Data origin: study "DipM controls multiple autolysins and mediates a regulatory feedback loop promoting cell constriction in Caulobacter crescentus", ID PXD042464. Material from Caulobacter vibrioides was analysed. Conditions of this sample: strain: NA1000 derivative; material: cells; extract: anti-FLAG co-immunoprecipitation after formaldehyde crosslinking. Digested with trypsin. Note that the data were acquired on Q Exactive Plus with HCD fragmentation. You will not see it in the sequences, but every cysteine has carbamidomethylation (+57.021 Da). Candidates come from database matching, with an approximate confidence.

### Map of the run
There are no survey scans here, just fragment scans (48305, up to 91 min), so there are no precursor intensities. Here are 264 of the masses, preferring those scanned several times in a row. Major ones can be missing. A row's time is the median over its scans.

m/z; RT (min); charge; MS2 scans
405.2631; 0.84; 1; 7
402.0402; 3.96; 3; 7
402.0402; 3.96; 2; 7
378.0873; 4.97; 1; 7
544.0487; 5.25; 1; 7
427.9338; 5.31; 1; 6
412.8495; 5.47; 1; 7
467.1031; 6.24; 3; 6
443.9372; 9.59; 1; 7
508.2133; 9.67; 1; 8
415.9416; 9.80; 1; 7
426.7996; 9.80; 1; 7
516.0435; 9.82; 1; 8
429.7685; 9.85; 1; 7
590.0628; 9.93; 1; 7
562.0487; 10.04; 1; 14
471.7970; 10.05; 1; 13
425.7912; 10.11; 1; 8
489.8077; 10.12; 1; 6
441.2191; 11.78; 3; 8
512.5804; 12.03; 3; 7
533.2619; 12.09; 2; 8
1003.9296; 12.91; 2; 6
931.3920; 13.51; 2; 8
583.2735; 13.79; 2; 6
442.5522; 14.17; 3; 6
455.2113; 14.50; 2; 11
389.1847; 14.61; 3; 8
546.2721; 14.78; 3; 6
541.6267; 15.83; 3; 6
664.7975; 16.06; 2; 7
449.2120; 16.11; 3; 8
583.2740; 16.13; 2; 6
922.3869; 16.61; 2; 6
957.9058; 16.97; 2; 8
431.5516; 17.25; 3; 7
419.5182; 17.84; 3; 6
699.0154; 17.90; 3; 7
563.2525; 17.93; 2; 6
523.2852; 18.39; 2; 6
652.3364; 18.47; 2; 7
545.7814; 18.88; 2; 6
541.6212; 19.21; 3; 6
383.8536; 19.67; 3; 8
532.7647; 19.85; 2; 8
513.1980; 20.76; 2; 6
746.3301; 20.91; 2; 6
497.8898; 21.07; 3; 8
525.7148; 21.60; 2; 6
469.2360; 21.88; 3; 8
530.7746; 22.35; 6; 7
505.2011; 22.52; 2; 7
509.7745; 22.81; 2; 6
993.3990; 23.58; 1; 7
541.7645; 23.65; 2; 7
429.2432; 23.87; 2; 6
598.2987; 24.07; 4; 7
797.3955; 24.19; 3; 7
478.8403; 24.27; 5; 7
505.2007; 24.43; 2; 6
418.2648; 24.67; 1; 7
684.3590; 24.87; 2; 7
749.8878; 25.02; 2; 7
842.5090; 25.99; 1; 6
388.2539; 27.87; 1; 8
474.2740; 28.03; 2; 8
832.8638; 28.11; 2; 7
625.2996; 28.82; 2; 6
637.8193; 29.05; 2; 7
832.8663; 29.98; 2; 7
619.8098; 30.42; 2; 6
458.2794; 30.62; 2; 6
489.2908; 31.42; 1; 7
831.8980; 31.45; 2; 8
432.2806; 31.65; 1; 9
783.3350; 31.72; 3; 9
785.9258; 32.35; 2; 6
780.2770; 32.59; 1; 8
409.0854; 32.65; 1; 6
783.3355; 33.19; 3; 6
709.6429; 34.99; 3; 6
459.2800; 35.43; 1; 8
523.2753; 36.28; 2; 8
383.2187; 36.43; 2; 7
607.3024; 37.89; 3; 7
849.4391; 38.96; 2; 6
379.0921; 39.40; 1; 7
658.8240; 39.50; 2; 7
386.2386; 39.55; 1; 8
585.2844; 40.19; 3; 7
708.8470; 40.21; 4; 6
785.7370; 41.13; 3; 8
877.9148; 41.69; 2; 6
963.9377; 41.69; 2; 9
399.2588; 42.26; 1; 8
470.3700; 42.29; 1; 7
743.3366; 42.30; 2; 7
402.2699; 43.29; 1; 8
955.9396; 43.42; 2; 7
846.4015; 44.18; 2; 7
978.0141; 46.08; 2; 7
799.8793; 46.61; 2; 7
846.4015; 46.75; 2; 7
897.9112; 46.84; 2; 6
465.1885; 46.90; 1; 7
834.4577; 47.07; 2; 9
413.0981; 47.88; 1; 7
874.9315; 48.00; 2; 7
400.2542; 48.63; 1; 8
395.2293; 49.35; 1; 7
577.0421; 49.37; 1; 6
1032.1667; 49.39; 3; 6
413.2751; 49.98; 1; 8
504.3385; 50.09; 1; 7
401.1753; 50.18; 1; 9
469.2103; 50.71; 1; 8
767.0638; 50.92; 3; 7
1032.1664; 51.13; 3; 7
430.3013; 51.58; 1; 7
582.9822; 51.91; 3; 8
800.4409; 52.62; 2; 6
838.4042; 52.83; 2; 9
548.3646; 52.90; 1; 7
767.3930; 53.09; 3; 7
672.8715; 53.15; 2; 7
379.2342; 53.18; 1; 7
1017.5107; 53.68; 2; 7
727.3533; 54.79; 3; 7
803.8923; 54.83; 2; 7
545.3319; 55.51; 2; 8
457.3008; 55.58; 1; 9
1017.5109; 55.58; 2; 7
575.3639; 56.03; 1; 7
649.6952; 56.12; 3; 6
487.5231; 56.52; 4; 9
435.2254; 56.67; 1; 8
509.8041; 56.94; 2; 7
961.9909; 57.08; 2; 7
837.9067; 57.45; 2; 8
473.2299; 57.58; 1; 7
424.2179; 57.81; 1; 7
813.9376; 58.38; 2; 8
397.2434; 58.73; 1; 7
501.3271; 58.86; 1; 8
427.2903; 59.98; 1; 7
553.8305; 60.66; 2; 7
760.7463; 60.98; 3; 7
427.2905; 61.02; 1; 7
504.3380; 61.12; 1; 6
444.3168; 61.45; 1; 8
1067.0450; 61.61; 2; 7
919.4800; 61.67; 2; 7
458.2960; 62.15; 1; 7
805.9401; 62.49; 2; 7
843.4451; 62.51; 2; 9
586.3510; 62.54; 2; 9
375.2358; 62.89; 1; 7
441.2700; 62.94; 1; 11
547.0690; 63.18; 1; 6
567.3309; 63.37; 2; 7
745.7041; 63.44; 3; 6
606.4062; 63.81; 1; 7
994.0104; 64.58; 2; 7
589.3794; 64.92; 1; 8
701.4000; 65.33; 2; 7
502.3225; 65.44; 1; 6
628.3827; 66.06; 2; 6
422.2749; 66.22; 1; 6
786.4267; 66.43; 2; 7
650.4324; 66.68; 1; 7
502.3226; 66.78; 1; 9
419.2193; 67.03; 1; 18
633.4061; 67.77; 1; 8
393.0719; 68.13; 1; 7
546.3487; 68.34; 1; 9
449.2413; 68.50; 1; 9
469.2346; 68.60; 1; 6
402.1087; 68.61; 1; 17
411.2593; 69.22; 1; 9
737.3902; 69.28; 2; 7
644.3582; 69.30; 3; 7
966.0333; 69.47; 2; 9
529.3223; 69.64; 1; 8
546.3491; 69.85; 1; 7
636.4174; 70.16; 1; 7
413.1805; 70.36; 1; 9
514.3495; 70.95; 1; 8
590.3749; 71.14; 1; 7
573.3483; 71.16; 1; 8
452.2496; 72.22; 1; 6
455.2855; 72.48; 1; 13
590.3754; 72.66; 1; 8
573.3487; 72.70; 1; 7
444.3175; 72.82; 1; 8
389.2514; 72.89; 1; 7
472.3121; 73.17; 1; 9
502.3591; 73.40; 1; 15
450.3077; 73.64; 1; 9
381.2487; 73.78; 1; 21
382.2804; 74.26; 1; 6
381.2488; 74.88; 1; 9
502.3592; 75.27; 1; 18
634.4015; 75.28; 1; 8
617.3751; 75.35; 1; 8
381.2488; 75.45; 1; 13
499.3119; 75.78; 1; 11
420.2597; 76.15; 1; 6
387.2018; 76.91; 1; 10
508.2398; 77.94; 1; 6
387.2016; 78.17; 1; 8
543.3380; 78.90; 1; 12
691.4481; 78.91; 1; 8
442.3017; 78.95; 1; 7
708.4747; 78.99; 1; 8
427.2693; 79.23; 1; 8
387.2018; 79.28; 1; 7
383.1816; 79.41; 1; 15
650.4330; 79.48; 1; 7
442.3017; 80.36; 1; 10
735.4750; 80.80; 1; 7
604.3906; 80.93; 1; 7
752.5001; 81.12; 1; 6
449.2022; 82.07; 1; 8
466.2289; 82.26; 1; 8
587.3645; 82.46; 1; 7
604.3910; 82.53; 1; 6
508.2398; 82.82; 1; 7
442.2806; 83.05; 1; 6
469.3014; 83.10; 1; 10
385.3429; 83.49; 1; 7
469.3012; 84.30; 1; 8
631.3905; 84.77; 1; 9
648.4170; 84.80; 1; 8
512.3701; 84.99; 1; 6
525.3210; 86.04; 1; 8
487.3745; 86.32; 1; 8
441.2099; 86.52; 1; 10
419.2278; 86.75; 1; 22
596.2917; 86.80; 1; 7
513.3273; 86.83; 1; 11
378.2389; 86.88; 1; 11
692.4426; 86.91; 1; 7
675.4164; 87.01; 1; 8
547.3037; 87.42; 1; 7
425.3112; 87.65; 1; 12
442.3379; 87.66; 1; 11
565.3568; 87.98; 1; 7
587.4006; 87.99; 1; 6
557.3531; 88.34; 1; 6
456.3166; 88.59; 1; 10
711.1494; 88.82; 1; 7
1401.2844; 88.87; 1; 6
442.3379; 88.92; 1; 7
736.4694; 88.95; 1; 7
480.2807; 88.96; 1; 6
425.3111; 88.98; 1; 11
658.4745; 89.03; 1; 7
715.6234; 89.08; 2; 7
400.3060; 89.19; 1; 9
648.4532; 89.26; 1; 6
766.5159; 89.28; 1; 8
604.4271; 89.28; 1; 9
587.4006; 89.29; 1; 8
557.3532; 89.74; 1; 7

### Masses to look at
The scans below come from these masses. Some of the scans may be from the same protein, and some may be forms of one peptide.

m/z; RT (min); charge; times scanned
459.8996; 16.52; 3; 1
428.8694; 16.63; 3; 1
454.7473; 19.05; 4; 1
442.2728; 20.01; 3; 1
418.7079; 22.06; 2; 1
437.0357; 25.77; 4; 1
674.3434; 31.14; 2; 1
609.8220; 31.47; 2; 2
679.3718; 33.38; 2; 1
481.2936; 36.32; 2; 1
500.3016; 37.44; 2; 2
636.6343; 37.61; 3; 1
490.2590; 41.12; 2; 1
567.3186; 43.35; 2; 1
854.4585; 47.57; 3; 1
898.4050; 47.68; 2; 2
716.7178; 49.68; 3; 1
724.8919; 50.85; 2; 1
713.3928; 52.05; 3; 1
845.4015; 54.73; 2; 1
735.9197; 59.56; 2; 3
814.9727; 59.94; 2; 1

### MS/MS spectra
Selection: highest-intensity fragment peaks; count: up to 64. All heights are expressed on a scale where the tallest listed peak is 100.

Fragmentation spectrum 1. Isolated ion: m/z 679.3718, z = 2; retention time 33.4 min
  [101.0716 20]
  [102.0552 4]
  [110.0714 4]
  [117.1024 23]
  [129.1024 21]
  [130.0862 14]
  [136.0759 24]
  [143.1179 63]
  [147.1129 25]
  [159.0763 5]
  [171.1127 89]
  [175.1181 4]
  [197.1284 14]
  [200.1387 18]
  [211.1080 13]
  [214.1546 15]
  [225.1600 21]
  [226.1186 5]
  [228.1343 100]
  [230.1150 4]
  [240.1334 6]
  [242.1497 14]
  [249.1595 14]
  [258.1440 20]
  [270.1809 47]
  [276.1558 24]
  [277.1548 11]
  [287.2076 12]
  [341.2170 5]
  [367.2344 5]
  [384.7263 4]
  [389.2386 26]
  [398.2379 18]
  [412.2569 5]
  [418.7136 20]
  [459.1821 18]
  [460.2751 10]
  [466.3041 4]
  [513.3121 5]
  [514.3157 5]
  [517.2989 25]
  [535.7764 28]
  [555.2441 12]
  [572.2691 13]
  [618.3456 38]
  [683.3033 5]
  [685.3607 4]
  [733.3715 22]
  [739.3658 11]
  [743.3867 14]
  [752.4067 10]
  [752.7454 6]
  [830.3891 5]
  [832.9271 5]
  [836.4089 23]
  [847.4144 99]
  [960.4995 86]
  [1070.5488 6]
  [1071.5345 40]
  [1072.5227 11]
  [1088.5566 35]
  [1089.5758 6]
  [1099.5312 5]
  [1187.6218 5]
Proposed sequence: GLVQINDTGAIEK (prob. 0.99)
Source protein: Aspartyl/glutamyl-tRNA(Asn/Gln) amidotransferase subunit B (gatB, Q9A5L1)
Peak identities: 147.1129 -> y1 | 276.1558 -> y2 | 389.2386 -> y3 | 460.2751 -> y4 | 517.2989 -> y5 | 618.3456 -> y6 | 733.3715 -> y7 | 847.4144 -> y8 | 960.4995 -> y9 | 1088.5566 -> y10 | 1187.6218 -> y11 | 171.1127 -> b2 | 270.1809 -> b3 | 398.2379 -> b4 | 129.1024 -> y1-H2O | 130.0862 -> y1-NH3 | 258.1440 -> y2-H2O | 830.3891 -> y8-NH3 | 1070.5488 -> y10-H2O | 1071.5345 -> y10-NH3 | 535.7764 -> y10-H2O++ | 143.1179 -> a2 | 159.0763 -> TG internal | 200.1387 -> VQ-CO internal | 214.1546 -> QI-CO internal | 228.1343 -> VQ internal | 230.1150 -> TGA internal | 242.1497 -> QI internal | 341.2170 -> LVQ internal | 101.0716 -> Imm-Q | 102.0552 -> Imm-E

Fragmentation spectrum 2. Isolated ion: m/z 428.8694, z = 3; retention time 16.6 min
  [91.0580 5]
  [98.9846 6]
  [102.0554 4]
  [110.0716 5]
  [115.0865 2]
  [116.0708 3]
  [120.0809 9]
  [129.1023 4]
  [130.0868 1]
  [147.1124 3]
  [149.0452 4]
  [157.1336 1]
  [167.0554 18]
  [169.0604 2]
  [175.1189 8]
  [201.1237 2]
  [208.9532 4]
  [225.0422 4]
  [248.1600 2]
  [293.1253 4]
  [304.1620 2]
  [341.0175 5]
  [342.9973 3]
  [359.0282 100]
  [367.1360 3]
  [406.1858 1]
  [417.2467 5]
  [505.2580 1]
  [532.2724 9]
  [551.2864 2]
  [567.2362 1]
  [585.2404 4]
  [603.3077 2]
Proposed sequence: FAHNDPADLER (prob. 0.99)
Source protein: Putative 8-amino-7-oxononanoate synthase (bioF, B8GVE2)
Peak identities: 175.1189 -> y1 | 304.1620 -> y2 | 417.2467 -> y3 | 532.2724 -> y4 | 603.3077 -> y5 | 585.2404 -> b5 | 293.1253 -> b5++ | 567.2362 -> b5-H2O | 367.1360 -> HND internal | 102.0554 -> Imm-E | 110.0716 -> Imm-H | 120.0809 -> Imm-F

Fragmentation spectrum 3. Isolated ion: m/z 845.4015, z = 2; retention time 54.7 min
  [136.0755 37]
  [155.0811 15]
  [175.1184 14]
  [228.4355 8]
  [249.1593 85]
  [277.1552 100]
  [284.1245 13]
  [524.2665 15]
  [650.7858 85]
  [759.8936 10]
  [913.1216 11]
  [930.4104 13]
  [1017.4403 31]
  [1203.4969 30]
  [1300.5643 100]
Proposed sequence: YLLPGESYQDMFAR (prob. 0.99)
Source protein: Ribonucleoside-diphosphate reductase (CCNA_03607, A0A0H3CC10)
Peak identities: 175.1184 -> y1 | 524.2665 -> y4 | 930.4104 -> y7 | 1017.4403 -> y8 | 1203.4969 -> y10 | 1300.5643 -> y11 | 650.7858 -> y11++ | 277.1552 -> b2 | 249.1593 -> a2 | 155.0811 -> PG internal | 284.1245 -> PGE internal | 136.0755 -> Imm-Y

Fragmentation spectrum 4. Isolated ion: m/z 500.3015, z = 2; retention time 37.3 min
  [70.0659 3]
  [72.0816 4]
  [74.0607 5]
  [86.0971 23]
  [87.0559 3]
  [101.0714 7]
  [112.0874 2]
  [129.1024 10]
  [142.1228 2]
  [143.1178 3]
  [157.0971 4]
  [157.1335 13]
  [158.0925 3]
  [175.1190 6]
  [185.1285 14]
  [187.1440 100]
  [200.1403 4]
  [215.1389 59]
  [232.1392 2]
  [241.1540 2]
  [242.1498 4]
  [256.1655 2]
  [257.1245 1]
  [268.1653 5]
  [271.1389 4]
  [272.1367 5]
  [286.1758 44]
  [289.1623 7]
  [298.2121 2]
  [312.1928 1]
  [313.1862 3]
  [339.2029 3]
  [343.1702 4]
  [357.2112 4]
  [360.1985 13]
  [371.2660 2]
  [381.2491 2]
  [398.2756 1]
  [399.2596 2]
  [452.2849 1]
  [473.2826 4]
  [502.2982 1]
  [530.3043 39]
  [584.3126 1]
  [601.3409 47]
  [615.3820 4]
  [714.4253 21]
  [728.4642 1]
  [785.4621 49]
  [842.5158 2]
Proposed sequence: TLALAGIAGGR (prob. 0.99)
Source protein: Enoyl-[acyl-carrier-protein] reductase [NADH] (fabI, A0A0H3CEH0)
Peak identities: 175.1190 -> y1 | 232.1392 -> y2 | 289.1623 -> y3 | 360.1985 -> y4 | 473.2826 -> y5 | 530.3043 -> y6 | 601.3409 -> y7 | 714.4253 -> y8 | 785.4621 -> y9 | 215.1389 -> b2 | 286.1758 -> b3 | 399.2596 -> b4 | 158.0925 -> y1-NH3 | 272.1367 -> y3-NH3 | 343.1702 -> y4-NH3 | 584.3126 -> y7-NH3 | 268.1653 -> b3-H2O | 381.2491 -> b4-H2O | 452.2849 -> b5-H2O | 74.0607 -> a1 | 187.1440 -> a2 | 371.2660 -> a4 | 157.1335 -> LA-CO internal | 185.1285 -> LA internal | 242.1498 -> LAG internal | 256.1655 -> ALA internal | 298.2121 -> LAL internal | 313.1862 -> ALAG internal | 86.0971 -> Imm-L/I | 112.0874 -> Imm-R-NH3
Likely co-fragmented peptide: GVNILANAVK/2 at m/z 499.80, with 157.0971 -> b2 | 271.1389 -> b3 | 502.2982 -> y5 | 615.3820 -> y6 | 728.4642 -> y7

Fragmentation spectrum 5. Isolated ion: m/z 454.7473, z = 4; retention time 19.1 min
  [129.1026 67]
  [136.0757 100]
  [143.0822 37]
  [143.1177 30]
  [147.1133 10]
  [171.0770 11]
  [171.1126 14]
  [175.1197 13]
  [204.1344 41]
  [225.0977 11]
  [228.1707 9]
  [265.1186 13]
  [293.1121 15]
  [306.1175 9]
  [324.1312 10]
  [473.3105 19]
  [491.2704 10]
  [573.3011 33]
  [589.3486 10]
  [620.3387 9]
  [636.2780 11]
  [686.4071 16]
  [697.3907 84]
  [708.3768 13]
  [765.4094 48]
Proposed sequence: VADHPDRKPNPGMILR (prob. 0.90)
Source protein: D,D-heptose 1,7-bisphosphate phosphatase (CCNA_03731, A0A0H3CCB7)
Peak identities: 175.1197 -> y1 | 589.3486 -> y5 | 686.4071 -> y6 | 697.3907 -> y12++ | 171.1126 -> b2 | 143.1177 -> a2 | 324.1312 -> ADH internal | 708.3768 -> PDRKPN internal

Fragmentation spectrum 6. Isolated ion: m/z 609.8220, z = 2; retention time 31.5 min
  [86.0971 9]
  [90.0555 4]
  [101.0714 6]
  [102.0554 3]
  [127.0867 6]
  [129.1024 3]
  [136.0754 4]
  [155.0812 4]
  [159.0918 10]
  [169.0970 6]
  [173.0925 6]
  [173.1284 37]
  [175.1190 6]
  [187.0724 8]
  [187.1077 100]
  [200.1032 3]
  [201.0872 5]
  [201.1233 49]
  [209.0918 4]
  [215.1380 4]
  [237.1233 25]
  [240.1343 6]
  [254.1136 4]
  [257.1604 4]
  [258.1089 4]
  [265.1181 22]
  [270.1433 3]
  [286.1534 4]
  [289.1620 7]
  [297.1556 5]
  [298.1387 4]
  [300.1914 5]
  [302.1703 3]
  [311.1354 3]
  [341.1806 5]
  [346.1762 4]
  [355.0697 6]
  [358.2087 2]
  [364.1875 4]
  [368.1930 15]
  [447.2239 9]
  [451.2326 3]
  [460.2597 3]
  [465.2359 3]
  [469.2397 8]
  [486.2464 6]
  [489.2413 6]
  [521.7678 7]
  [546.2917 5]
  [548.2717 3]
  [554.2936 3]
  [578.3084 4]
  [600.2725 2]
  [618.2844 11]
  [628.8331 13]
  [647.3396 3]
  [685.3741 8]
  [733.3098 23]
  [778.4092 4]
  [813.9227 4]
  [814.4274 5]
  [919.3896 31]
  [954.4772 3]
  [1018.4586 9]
Proposed sequence: TYVTVTPAAQPA (prob. 0.99)
Source protein: Large ribosomal subunit protein bL27 (rpmA, B8GYX1)
Peak identities: 90.0555 -> y1 | 187.1077 -> y2 | 554.2936 -> y6 | 265.1181 -> b2 | 364.1875 -> b3 | 465.2359 -> b4 | 169.0970 -> y2-H2O | 297.1556 -> y3-H2O | 298.1387 -> y3-NH3 | 368.1930 -> y4-H2O | 346.1762 -> b3-H2O | 447.2239 -> b4-H2O | 546.2917 -> b5-H2O | 647.3396 -> b6-H2O | 237.1233 -> a2 | 240.1343 -> PAA internal | 270.1433 -> TPA internal | 300.1914 -> VTV internal | 302.1703 -> TVT internal | 341.1806 -> TPAA internal | 101.0714 -> Imm-Q | 136.0754 -> Imm-Y

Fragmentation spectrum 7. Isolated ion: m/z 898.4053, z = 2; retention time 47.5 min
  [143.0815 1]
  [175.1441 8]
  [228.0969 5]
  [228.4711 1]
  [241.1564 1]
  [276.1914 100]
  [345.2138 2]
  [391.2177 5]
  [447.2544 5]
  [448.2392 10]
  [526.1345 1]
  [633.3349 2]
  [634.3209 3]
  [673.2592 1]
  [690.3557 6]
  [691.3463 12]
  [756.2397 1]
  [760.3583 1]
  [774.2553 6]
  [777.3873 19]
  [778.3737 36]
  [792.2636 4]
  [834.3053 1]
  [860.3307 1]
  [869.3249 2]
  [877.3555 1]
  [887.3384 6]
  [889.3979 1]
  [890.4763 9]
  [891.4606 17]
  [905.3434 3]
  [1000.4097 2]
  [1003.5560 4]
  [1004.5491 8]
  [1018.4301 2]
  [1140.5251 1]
Proposed sequence: RCEDCRDLATCALR (prob. 0.60)
Source protein: Rrf2 family protein (CCNA_02708, A0A0H3CAI9), if the peptide is right
Peak identities: 691.3463 -> y6 | 877.3555 -> b6 | 860.3307 -> b6-NH3 | 889.3979 -> parent-H2O++

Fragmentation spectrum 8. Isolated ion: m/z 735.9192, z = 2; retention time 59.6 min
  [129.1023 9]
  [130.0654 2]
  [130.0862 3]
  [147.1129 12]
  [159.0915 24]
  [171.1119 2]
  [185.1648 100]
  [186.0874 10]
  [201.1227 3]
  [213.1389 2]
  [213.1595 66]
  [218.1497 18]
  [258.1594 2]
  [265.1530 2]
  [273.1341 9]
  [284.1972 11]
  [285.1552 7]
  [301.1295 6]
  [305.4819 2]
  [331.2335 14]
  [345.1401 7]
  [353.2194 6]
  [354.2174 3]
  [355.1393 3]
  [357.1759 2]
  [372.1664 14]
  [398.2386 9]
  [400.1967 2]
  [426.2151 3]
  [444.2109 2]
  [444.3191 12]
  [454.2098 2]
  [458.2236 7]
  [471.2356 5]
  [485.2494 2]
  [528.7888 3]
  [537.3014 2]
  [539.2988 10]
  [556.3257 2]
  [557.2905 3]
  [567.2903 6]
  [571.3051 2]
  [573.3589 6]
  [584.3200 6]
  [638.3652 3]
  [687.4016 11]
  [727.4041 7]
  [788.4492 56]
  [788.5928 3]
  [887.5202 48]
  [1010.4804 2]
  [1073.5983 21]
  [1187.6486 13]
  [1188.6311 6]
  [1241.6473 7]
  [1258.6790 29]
Proposed sequence: LVANWVTNELLAK (prob. 0.99)
Source protein: Aspartyl/glutamyl-tRNA(Asn/Gln) amidotransferase subunit B (gatB, Q9A5L1)
Peak identities: 147.1129 -> y1 | 218.1497 -> y2 | 331.2335 -> y3 | 444.3191 -> y4 | 573.3589 -> y5 | 687.4016 -> y6 | 788.4492 -> y7 | 887.5202 -> y8 | 1073.5983 -> y9 | 537.3014 -> y9++ | 1187.6486 -> y10 | 1258.6790 -> y11 | 213.1595 -> b2 | 284.1972 -> b3 | 398.2386 -> b4 | 584.3200 -> b5 | 129.1023 -> y1-H2O | 130.0862 -> y1-NH3 | 201.1227 -> y2-NH3 | 528.7888 -> y9-NH3++ | 1241.6473 -> y11-NH3 | 567.2903 -> b5-NH3 | 185.1648 -> a2 | 556.3257 -> a5 | 727.4041 -> parent-NH3++ | 171.1119 -> VA internal | 186.0874 -> AN internal | 273.1341 -> NW-CO internal | 285.1552 -> VAN internal | 301.1295 -> NW internal | 345.1401 -> TNE internal | 357.1759 -> NEL internal | 372.1664 -> ANW internal | 400.1967 -> NWV internal | 444.2109 -> VTNE internal | 458.2236 -> TNEL internal | 471.2356 -> VANW internal | 159.0915 -> Imm-W

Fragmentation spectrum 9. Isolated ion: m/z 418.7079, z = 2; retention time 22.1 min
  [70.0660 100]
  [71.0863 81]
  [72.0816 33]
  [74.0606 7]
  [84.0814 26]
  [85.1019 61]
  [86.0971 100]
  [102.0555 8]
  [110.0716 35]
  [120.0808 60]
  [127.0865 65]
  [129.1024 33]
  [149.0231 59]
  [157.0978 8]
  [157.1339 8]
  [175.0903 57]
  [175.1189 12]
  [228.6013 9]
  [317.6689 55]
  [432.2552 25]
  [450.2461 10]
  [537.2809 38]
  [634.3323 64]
Proposed sequence: AMPSFQR (prob. 0.99)
Source protein: Ribonucleoside-diphosphate reductase (CCNA_03607, A0A0H3CC10)
Peak identities: 175.1189 -> y1 | 450.2461 -> y3 | 537.2809 -> y4 | 634.3323 -> y5 | 317.6689 -> y5++ | 175.0903 -> a2 | 70.0660 -> Imm-P | 120.0808 -> Imm-F

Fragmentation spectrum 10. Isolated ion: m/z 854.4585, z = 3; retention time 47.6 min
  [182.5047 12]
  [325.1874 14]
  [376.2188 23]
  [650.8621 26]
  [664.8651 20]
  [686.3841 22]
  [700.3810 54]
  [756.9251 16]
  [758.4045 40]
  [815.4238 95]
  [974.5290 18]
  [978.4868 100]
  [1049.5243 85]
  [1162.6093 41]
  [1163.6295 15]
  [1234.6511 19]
Proposed sequence: LGDKGDKLFTGPVAIAYGPDAVSAAK (prob. 0.90)
Source protein: Large ribosomal subunit protein uL10 (rplJ, B8GZW1)
Peak identities: 376.2188 -> y4 | 758.4045 -> y8 | 815.4238 -> y9 | 978.4868 -> y10 | 1049.5243 -> y11 | 1162.6093 -> y12 | 974.5290 -> b9 | 664.8651 -> b13++ | 700.3810 -> b14++ | 756.9251 -> b15++ | 325.1874 -> GPVA internal

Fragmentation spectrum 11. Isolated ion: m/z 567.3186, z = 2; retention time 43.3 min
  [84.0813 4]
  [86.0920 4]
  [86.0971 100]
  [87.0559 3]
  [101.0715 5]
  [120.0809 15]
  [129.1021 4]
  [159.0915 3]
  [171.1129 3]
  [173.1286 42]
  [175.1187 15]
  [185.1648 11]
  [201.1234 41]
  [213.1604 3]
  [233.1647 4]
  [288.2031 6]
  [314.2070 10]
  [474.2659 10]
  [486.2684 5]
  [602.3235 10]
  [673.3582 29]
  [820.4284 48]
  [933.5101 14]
Proposed sequence: SLIFAQGELR (prob. 0.99)
Source protein: PaaI-family thioesterase-like protein (CCNA_03564, A0A0H3CFA2)
Peak identities: 175.1187 -> y1 | 288.2031 -> y2 | 474.2659 -> y4 | 602.3235 -> y5 | 673.3582 -> y6 | 820.4284 -> y7 | 933.5101 -> y8 | 201.1234 -> b2 | 314.2070 -> b3 | 173.1286 -> a2 | 86.0971 -> Imm-L/I | 101.0715 -> Imm-Q | 120.0809 -> Imm-F

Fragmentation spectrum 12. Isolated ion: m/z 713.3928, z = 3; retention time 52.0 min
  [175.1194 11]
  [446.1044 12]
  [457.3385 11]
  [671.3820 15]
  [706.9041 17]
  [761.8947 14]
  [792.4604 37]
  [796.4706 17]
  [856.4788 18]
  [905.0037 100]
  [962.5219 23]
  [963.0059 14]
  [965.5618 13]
Proposed sequence: ITDPEAVAERLPPGSAIVFR (prob. 0.90)
Source protein: Thiamine monophosphate synthase TenI (CCNA_03862, A0A0H3CDD5)
Peak identities: 175.1194 -> y1 | 671.3820 -> y12++ | 706.9041 -> y13++ | 856.4788 -> y16++ | 905.0037 -> y17++ | 962.5219 -> y18++

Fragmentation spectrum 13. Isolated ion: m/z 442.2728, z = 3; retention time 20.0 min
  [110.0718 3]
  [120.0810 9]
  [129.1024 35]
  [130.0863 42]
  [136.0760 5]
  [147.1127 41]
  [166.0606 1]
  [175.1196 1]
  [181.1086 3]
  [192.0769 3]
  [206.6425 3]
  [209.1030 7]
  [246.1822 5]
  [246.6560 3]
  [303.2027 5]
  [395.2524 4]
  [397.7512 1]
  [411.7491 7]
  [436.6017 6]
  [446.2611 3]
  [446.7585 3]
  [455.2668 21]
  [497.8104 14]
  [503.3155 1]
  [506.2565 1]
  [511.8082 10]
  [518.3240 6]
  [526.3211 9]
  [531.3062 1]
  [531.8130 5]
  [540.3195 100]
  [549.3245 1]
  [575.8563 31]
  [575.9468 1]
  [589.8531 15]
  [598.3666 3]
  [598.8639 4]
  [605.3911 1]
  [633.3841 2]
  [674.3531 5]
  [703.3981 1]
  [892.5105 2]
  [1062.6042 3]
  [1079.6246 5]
Proposed sequence: RVRPLAESIGVK (prob. 0.99)
Source protein: Enoyl-[acyl-carrier-protein] reductase [NADH] (fabI, A0A0H3CEH0)
Peak identities: 147.1127 -> y1 | 246.1822 -> y2 | 303.2027 -> y3 | 503.3155 -> y5 | 703.3981 -> y7 | 206.6425 -> b3++ | 411.7491 -> b7++ | 455.2668 -> b8++ | 511.8082 -> b9++ | 1079.6246 -> b10 | 540.3195 -> b10++ | 589.8531 -> b11++ | 129.1024 -> y1-H2O | 130.0863 -> y1-NH3 | 526.3211 -> y10-H2O++ | 575.8563 -> y11-H2O++ | 120.0810 -> b2-NH3++ | 395.2524 -> b3-NH3 | 246.6560 -> b4-NH3++ | 605.3911 -> b5-NH3 | 446.2611 -> b8-H2O++ | 1062.6042 -> b10-NH3 | 436.6017 -> parent-NH3+++ | 446.7585 -> b8-H2O++ iso1

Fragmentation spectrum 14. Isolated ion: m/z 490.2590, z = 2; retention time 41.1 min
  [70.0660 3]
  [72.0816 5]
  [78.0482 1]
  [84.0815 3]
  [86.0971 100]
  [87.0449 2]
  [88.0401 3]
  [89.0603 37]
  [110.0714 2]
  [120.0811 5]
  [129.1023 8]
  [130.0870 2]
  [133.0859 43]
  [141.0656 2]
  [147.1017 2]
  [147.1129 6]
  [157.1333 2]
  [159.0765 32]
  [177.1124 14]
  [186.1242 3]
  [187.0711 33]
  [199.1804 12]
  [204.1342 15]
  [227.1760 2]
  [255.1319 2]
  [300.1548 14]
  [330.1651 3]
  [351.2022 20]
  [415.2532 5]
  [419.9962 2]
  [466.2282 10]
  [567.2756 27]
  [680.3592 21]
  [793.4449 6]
Proposed sequence: DALLTDFGK (prob. 0.99)
Source protein: Ribonucleoside-diphosphate reductase (CCNA_03607, A0A0H3CC10)
Peak identities: 147.1129 -> y1 | 204.1342 -> y2 | 351.2022 -> y3 | 466.2282 -> y4 | 567.2756 -> y5 | 680.3592 -> y6 | 793.4449 -> y7 | 187.0711 -> b2 | 300.1548 -> b3 | 129.1023 -> y1-H2O | 130.0870 -> y1-NH3 | 186.1242 -> y2-H2O | 88.0401 -> a1 | 159.0765 -> a2 | 199.1804 -> LL-CO internal | 227.1760 -> LL internal | 330.1651 -> LTD internal | 84.0815 -> Imm-K-NH3 | 86.0971 -> Imm-L/I | 120.0811 -> Imm-F

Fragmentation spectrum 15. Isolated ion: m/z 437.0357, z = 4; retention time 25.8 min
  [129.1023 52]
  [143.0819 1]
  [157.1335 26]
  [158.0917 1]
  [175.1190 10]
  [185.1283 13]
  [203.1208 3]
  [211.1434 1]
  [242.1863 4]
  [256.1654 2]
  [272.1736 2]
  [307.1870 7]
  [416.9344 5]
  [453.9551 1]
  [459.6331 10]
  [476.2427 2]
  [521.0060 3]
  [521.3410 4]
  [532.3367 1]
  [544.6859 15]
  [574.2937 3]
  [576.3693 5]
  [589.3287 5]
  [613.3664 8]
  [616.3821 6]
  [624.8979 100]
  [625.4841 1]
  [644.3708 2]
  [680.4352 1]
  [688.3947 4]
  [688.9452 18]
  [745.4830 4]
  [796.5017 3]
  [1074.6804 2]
Proposed sequence: LAAIKPAKRPQLALVR (prob. 0.99)
Source protein: Ribonucleoside-diphosphate reductase (CCNA_03607, A0A0H3CC10)
Peak identities: 175.1190 -> y1 | 796.5017 -> y7 | 576.3693 -> y10++ | 624.8979 -> y11++ | 416.9344 -> y11+++ | 688.9452 -> y12++ | 459.6331 -> y12+++ | 745.4830 -> y13++ | 521.0060 -> y14+++ | 544.6859 -> y15+++ | 185.1283 -> b2 | 256.1654 -> b3 | 158.0917 -> y1-NH3 | 532.3367 -> y9-NH3++ | 616.3821 -> y11-NH3++ | 680.4352 -> y12-NH3++ | 157.1335 -> a2 | 143.0819 -> AA internal | 242.1863 -> IK internal | 521.3410 -> y14+++ iso1

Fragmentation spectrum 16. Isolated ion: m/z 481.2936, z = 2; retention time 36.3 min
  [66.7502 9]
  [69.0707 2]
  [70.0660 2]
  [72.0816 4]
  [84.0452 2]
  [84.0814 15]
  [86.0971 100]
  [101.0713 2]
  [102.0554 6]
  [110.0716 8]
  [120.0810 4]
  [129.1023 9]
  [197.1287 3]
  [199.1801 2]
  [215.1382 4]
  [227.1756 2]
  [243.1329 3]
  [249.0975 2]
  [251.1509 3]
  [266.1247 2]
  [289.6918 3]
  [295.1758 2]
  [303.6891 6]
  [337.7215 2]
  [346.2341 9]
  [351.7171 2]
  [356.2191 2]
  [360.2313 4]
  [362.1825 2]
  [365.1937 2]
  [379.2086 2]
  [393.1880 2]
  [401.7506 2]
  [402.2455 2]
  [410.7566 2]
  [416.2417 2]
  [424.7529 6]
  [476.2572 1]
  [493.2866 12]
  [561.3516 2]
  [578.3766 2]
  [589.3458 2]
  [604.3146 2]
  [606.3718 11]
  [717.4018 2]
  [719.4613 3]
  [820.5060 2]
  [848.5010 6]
Proposed sequence: no peptide assigned

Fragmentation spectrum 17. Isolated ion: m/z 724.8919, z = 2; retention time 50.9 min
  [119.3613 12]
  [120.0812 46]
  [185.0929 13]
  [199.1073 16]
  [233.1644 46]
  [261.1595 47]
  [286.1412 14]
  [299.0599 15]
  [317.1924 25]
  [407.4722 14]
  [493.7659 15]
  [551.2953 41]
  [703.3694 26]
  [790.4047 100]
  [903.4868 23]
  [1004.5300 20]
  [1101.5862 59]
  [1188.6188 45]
Proposed sequence: LFSPTISSALDAAR (prob. 0.99)
Source protein: Uncharacterized protein (CCNA_01117, A0A0H3C6I3)
Peak identities: 317.1924 -> y3 | 703.3694 -> y7 | 790.4047 -> y8 | 903.4868 -> y9 | 1004.5300 -> y10 | 1101.5862 -> y11 | 551.2953 -> y11++ | 1188.6188 -> y12 | 261.1595 -> b2 | 493.7659 -> y10-H2O++ | 233.1644 -> a2 | 185.0929 -> SP internal | 199.1073 -> PT internal | 286.1412 -> SPT internal | 120.0812 -> Imm-F

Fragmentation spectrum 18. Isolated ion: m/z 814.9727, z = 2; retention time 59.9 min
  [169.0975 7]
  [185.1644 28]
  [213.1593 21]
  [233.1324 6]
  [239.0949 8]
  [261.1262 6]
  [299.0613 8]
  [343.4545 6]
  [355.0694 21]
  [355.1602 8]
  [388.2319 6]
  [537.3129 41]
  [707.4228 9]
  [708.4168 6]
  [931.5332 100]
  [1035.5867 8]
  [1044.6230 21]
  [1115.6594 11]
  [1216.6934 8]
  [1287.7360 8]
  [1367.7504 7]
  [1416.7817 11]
Proposed sequence: LVEATALPVYALGGVR (prob. 0.90)
Source protein: Thiamine monophosphate synthase TenI (CCNA_03862, A0A0H3CDD5)
Peak identities: 388.2319 -> y4 | 931.5332 -> y9 | 1044.6230 -> y10 | 1115.6594 -> y11 | 1216.6934 -> y12 | 1287.7360 -> y13 | 1416.7817 -> y14 | 213.1593 -> b2 | 185.1644 -> a2

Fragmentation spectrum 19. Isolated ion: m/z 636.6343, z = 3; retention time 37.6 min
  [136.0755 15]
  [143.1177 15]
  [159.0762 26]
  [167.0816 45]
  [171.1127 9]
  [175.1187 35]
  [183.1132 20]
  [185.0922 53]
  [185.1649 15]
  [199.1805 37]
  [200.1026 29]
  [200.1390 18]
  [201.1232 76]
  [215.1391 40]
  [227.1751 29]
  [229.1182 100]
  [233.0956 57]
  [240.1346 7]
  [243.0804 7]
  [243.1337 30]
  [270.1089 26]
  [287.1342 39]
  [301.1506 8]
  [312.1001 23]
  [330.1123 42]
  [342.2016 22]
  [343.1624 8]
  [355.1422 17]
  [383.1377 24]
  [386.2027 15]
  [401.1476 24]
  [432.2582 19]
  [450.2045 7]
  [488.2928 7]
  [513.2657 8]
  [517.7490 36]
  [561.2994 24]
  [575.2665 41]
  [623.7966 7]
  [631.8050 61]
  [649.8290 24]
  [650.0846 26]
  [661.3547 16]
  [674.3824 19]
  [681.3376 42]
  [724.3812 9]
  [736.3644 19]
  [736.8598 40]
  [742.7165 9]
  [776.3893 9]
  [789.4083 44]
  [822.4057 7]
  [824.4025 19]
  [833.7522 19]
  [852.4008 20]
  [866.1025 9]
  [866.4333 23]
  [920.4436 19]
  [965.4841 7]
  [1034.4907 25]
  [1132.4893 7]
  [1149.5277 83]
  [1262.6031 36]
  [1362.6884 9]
Proposed sequence: EMSAQVLDNMDIEKER (prob. 0.99)
Source protein: Elongation factor 4 (lepA, B8H2Z7)
Peak identities: 175.1187 -> y1 | 432.2582 -> y3 | 561.2994 -> y4 | 674.3824 -> y5 | 789.4083 -> y6 | 920.4436 -> y7 | 1034.4907 -> y8 | 517.7490 -> y8++ | 1149.5277 -> y9 | 575.2665 -> y9++ | 1262.6031 -> y10 | 631.8050 -> y10++ | 681.3376 -> y11++ | 824.4025 -> y14++ | 287.1342 -> y2-NH3 | 386.2027 -> y6-H2O++ | 1132.4893 -> y9-NH3 | 736.3644 -> y12-H2O++ | 736.8598 -> y12-NH3++ | 243.0804 -> b2-H2O | 330.1123 -> b3-H2O | 401.1476 -> b4-H2O | 233.0956 -> a2 | 159.0762 -> SA internal | 200.1026 -> AQ internal | 201.1232 -> LD-CO internal | 215.1391 -> IE-CO internal | 229.1182 -> LD internal | 243.1337 -> IE internal | 343.1624 -> LDN internal

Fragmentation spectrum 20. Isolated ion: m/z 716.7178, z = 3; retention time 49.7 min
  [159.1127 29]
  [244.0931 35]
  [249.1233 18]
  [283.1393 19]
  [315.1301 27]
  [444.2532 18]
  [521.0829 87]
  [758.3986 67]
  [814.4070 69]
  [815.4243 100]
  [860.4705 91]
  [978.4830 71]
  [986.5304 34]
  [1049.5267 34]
Relative to scan 10, this peptide measures about 413.22 Da lighter. The peaks in common include scan 10's y8, y9, y10 and y11.
Proposed sequence: GDKLFTGPVAIAYGPDAVSAAK (prob. 0.60)
Source protein: Large ribosomal subunit protein uL10 (rplJ, B8GZW1), if the peptide is right
Peak identities: 758.3986 -> y8 | 815.4243 -> y9 | 978.4830 -> y10 | 1049.5267 -> y11 | 986.5304 -> b10 | 283.1393 -> b3-H2O | 249.1233 -> FT internal

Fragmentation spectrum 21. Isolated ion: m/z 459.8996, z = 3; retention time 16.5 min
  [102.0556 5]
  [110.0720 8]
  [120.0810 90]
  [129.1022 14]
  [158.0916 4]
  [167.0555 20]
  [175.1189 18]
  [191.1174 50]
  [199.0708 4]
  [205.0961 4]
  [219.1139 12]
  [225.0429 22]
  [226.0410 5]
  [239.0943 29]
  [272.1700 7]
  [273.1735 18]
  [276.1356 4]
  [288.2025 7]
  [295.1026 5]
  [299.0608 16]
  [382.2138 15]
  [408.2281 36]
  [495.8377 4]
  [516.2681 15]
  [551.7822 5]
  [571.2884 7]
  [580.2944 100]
Proposed sequence: AFGATDAVEQGRR (prob. 0.90)
Source protein: Thiamine monophosphate synthase TenI (CCNA_03862, A0A0H3CDD5)
Peak identities: 175.1189 -> y1 | 408.2281 -> y7++ | 516.2681 -> y9++ | 551.7822 -> y10++ | 580.2944 -> y11++ | 219.1139 -> b2 | 276.1356 -> b3 | 158.0916 -> y1-NH3 | 571.2884 -> y11-H2O++ | 191.1174 -> a2 | 205.0961 -> FG internal | 102.0556 -> Imm-E | 120.0810 -> Imm-F

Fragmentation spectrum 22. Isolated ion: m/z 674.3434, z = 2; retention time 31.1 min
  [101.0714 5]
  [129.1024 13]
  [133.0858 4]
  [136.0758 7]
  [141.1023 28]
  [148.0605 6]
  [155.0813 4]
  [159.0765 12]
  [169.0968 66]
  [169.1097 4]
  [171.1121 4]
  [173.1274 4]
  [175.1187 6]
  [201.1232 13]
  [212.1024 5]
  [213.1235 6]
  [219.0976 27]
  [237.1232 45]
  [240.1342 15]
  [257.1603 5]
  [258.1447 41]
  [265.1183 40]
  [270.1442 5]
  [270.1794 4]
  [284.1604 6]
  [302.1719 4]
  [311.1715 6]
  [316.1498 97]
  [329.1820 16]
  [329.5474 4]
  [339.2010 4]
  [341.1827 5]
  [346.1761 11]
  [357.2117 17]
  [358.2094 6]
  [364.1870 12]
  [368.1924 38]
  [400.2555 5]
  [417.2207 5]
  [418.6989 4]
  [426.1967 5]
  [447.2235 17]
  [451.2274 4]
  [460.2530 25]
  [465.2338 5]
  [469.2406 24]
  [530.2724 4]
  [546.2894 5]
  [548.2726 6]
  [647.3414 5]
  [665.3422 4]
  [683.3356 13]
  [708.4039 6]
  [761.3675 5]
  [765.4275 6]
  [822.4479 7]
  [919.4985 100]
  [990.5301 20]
Against scan 6, this peptide measures about 129.04 Da heavier. The peaks in common include that scan's b2, b3 and b4. Shifted by that mass: scan 6's y1 to 219.0976 (y2 here), y2 to 316.1498 (y3 here), y6 to 683.3356 (y7 here).
Proposed sequence: TYVTVTPAAQPAE (prob. 0.99)
Source protein: Large ribosomal subunit protein bL27 (rpmA, B8GYX1)
Peak identities: 148.0605 -> y1 | 219.0976 -> y2 | 316.1498 -> y3 | 683.3356 -> y7 | 265.1183 -> b2 | 364.1870 -> b3 | 465.2338 -> b4 | 426.1967 -> y4-H2O | 346.1761 -> b3-H2O | 447.2235 -> b4-H2O | 546.2894 -> b5-H2O | 647.3414 -> b6-H2O | 237.1232 -> a2 | 240.1342 -> PAA internal | 270.1442 -> TPA internal | 284.1604 -> TVT-H2O internal | 302.1719 -> TVT internal | 341.1827 -> TPAA internal | 368.1924 -> PAAQ internal | 101.0714 -> Imm-Q | 136.0758 -> Imm-Y
Likely co-fragmented peptide: SAVVAPGGPPPLER/2 at m/z 673.87, with 159.0765 -> b2 | 175.1187 -> y1 | 258.1447 -> b3 | 357.2117 -> b4 | 708.4039 -> y6 | 765.4275 -> y7 | 822.4479 -> y8 | 919.4985 -> y9 | 990.5301 -> y10

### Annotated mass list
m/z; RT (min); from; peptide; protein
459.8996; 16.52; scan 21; AFGATDAVEQGRR; Thiamine monophosphate synthase TenI (A0A0H3CDD5)
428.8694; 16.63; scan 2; FAHNDPADLER; bioF
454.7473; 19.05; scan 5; VADHPDRKPNPGMILR; D,D-heptose 1,7-bisphosphate phosphatase (A0A0H3CCB7)
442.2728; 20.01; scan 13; RVRPLAESIGVK; fabI
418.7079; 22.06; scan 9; AMPSFQR; Ribonucleoside-diphosphate reductase (A0A0H3CC10)
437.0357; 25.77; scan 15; LAAIKPAKRPQLALVR; Ribonucleoside-diphosphate reductase (A0A0H3CC10)
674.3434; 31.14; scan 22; TYVTVTPAAQPAE; rpmA
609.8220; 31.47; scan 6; TYVTVTPAAQPA; rpmA
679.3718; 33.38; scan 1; GLVQINDTGAIEK; gatB
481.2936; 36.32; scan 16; no label; -
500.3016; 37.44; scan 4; TLALAGIAGGR; fabI
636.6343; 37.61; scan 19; EMSAQVLDNMDIEKER; lepA
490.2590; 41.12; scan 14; DALLTDFGK; Ribonucleoside-diphosphate reductase (A0A0H3CC10)
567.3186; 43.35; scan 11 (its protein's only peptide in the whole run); SLIFAQGELR; PaaI-family thioesterase-like protein (A0A0H3CFA2) (rests on one peptide)
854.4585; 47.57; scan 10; LGDKGDKLFTGPVAIAYGPDAVSAAK; rplJ
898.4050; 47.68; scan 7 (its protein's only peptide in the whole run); RCEDCRDLATCALR (uncertain); Rrf2 family protein (A0A0H3CAI9), if the peptide is right (rests on one peptide)
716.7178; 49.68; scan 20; GDKLFTGPVAIAYGPDAVSAAK (uncertain); rplJ, if the peptide is right
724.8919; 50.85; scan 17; LFSPTISSALDAAR; Uncharacterized protein (A0A0H3C6I3)
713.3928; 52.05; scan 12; ITDPEAVAERLPPGSAIVFR; Thiamine monophosphate synthase TenI (A0A0H3CDD5)
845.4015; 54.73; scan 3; YLLPGESYQDMFAR; Ribonucleoside-diphosphate reductase (A0A0H3CC10)
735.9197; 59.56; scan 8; LVANWVTNELLAK; gatB
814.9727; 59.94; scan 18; LVEATALPVYALGGVR; Thiamine monophosphate synthase TenI (A0A0H3CDD5)

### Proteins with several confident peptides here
- Scans 1 and 8: 2 peptides of Aspartyl/glutamyl-tRNA(Asn/Gln) amidotransferase subunit B (gatB, Q9A5L1). These scans cover residues 363-375 and 432-444 of its 498 residues.
- Scans 3, 9, 14 and 15: 4 peptides of Ribonucleoside-diphosphate reductase (CCNA_03607, A0A0H3CC10). These scans cover residues 19-34, 43-51, 58-71 and 286-292 of its 627 residues.
- Scans 4 and 13: 2 peptides of Enoyl-[acyl-carrier-protein] reductase [NADH] (fabI, A0A0H3CEH0). These scans cover residues 56-67 and 203-213 of its 271 residues.
- Scans 6 and 22: 2 peptides of Large ribosomal subunit protein bL27 (rpmA, B8GYX1). These scans cover residues 77-89 of its 89 residues.
- Scans 12, 18 and 21: 3 peptides of Thiamine monophosphate synthase TenI (CCNA_03862, A0A0H3CDD5). These scans cover residues 39-71 and 168-183 of its 206 residues.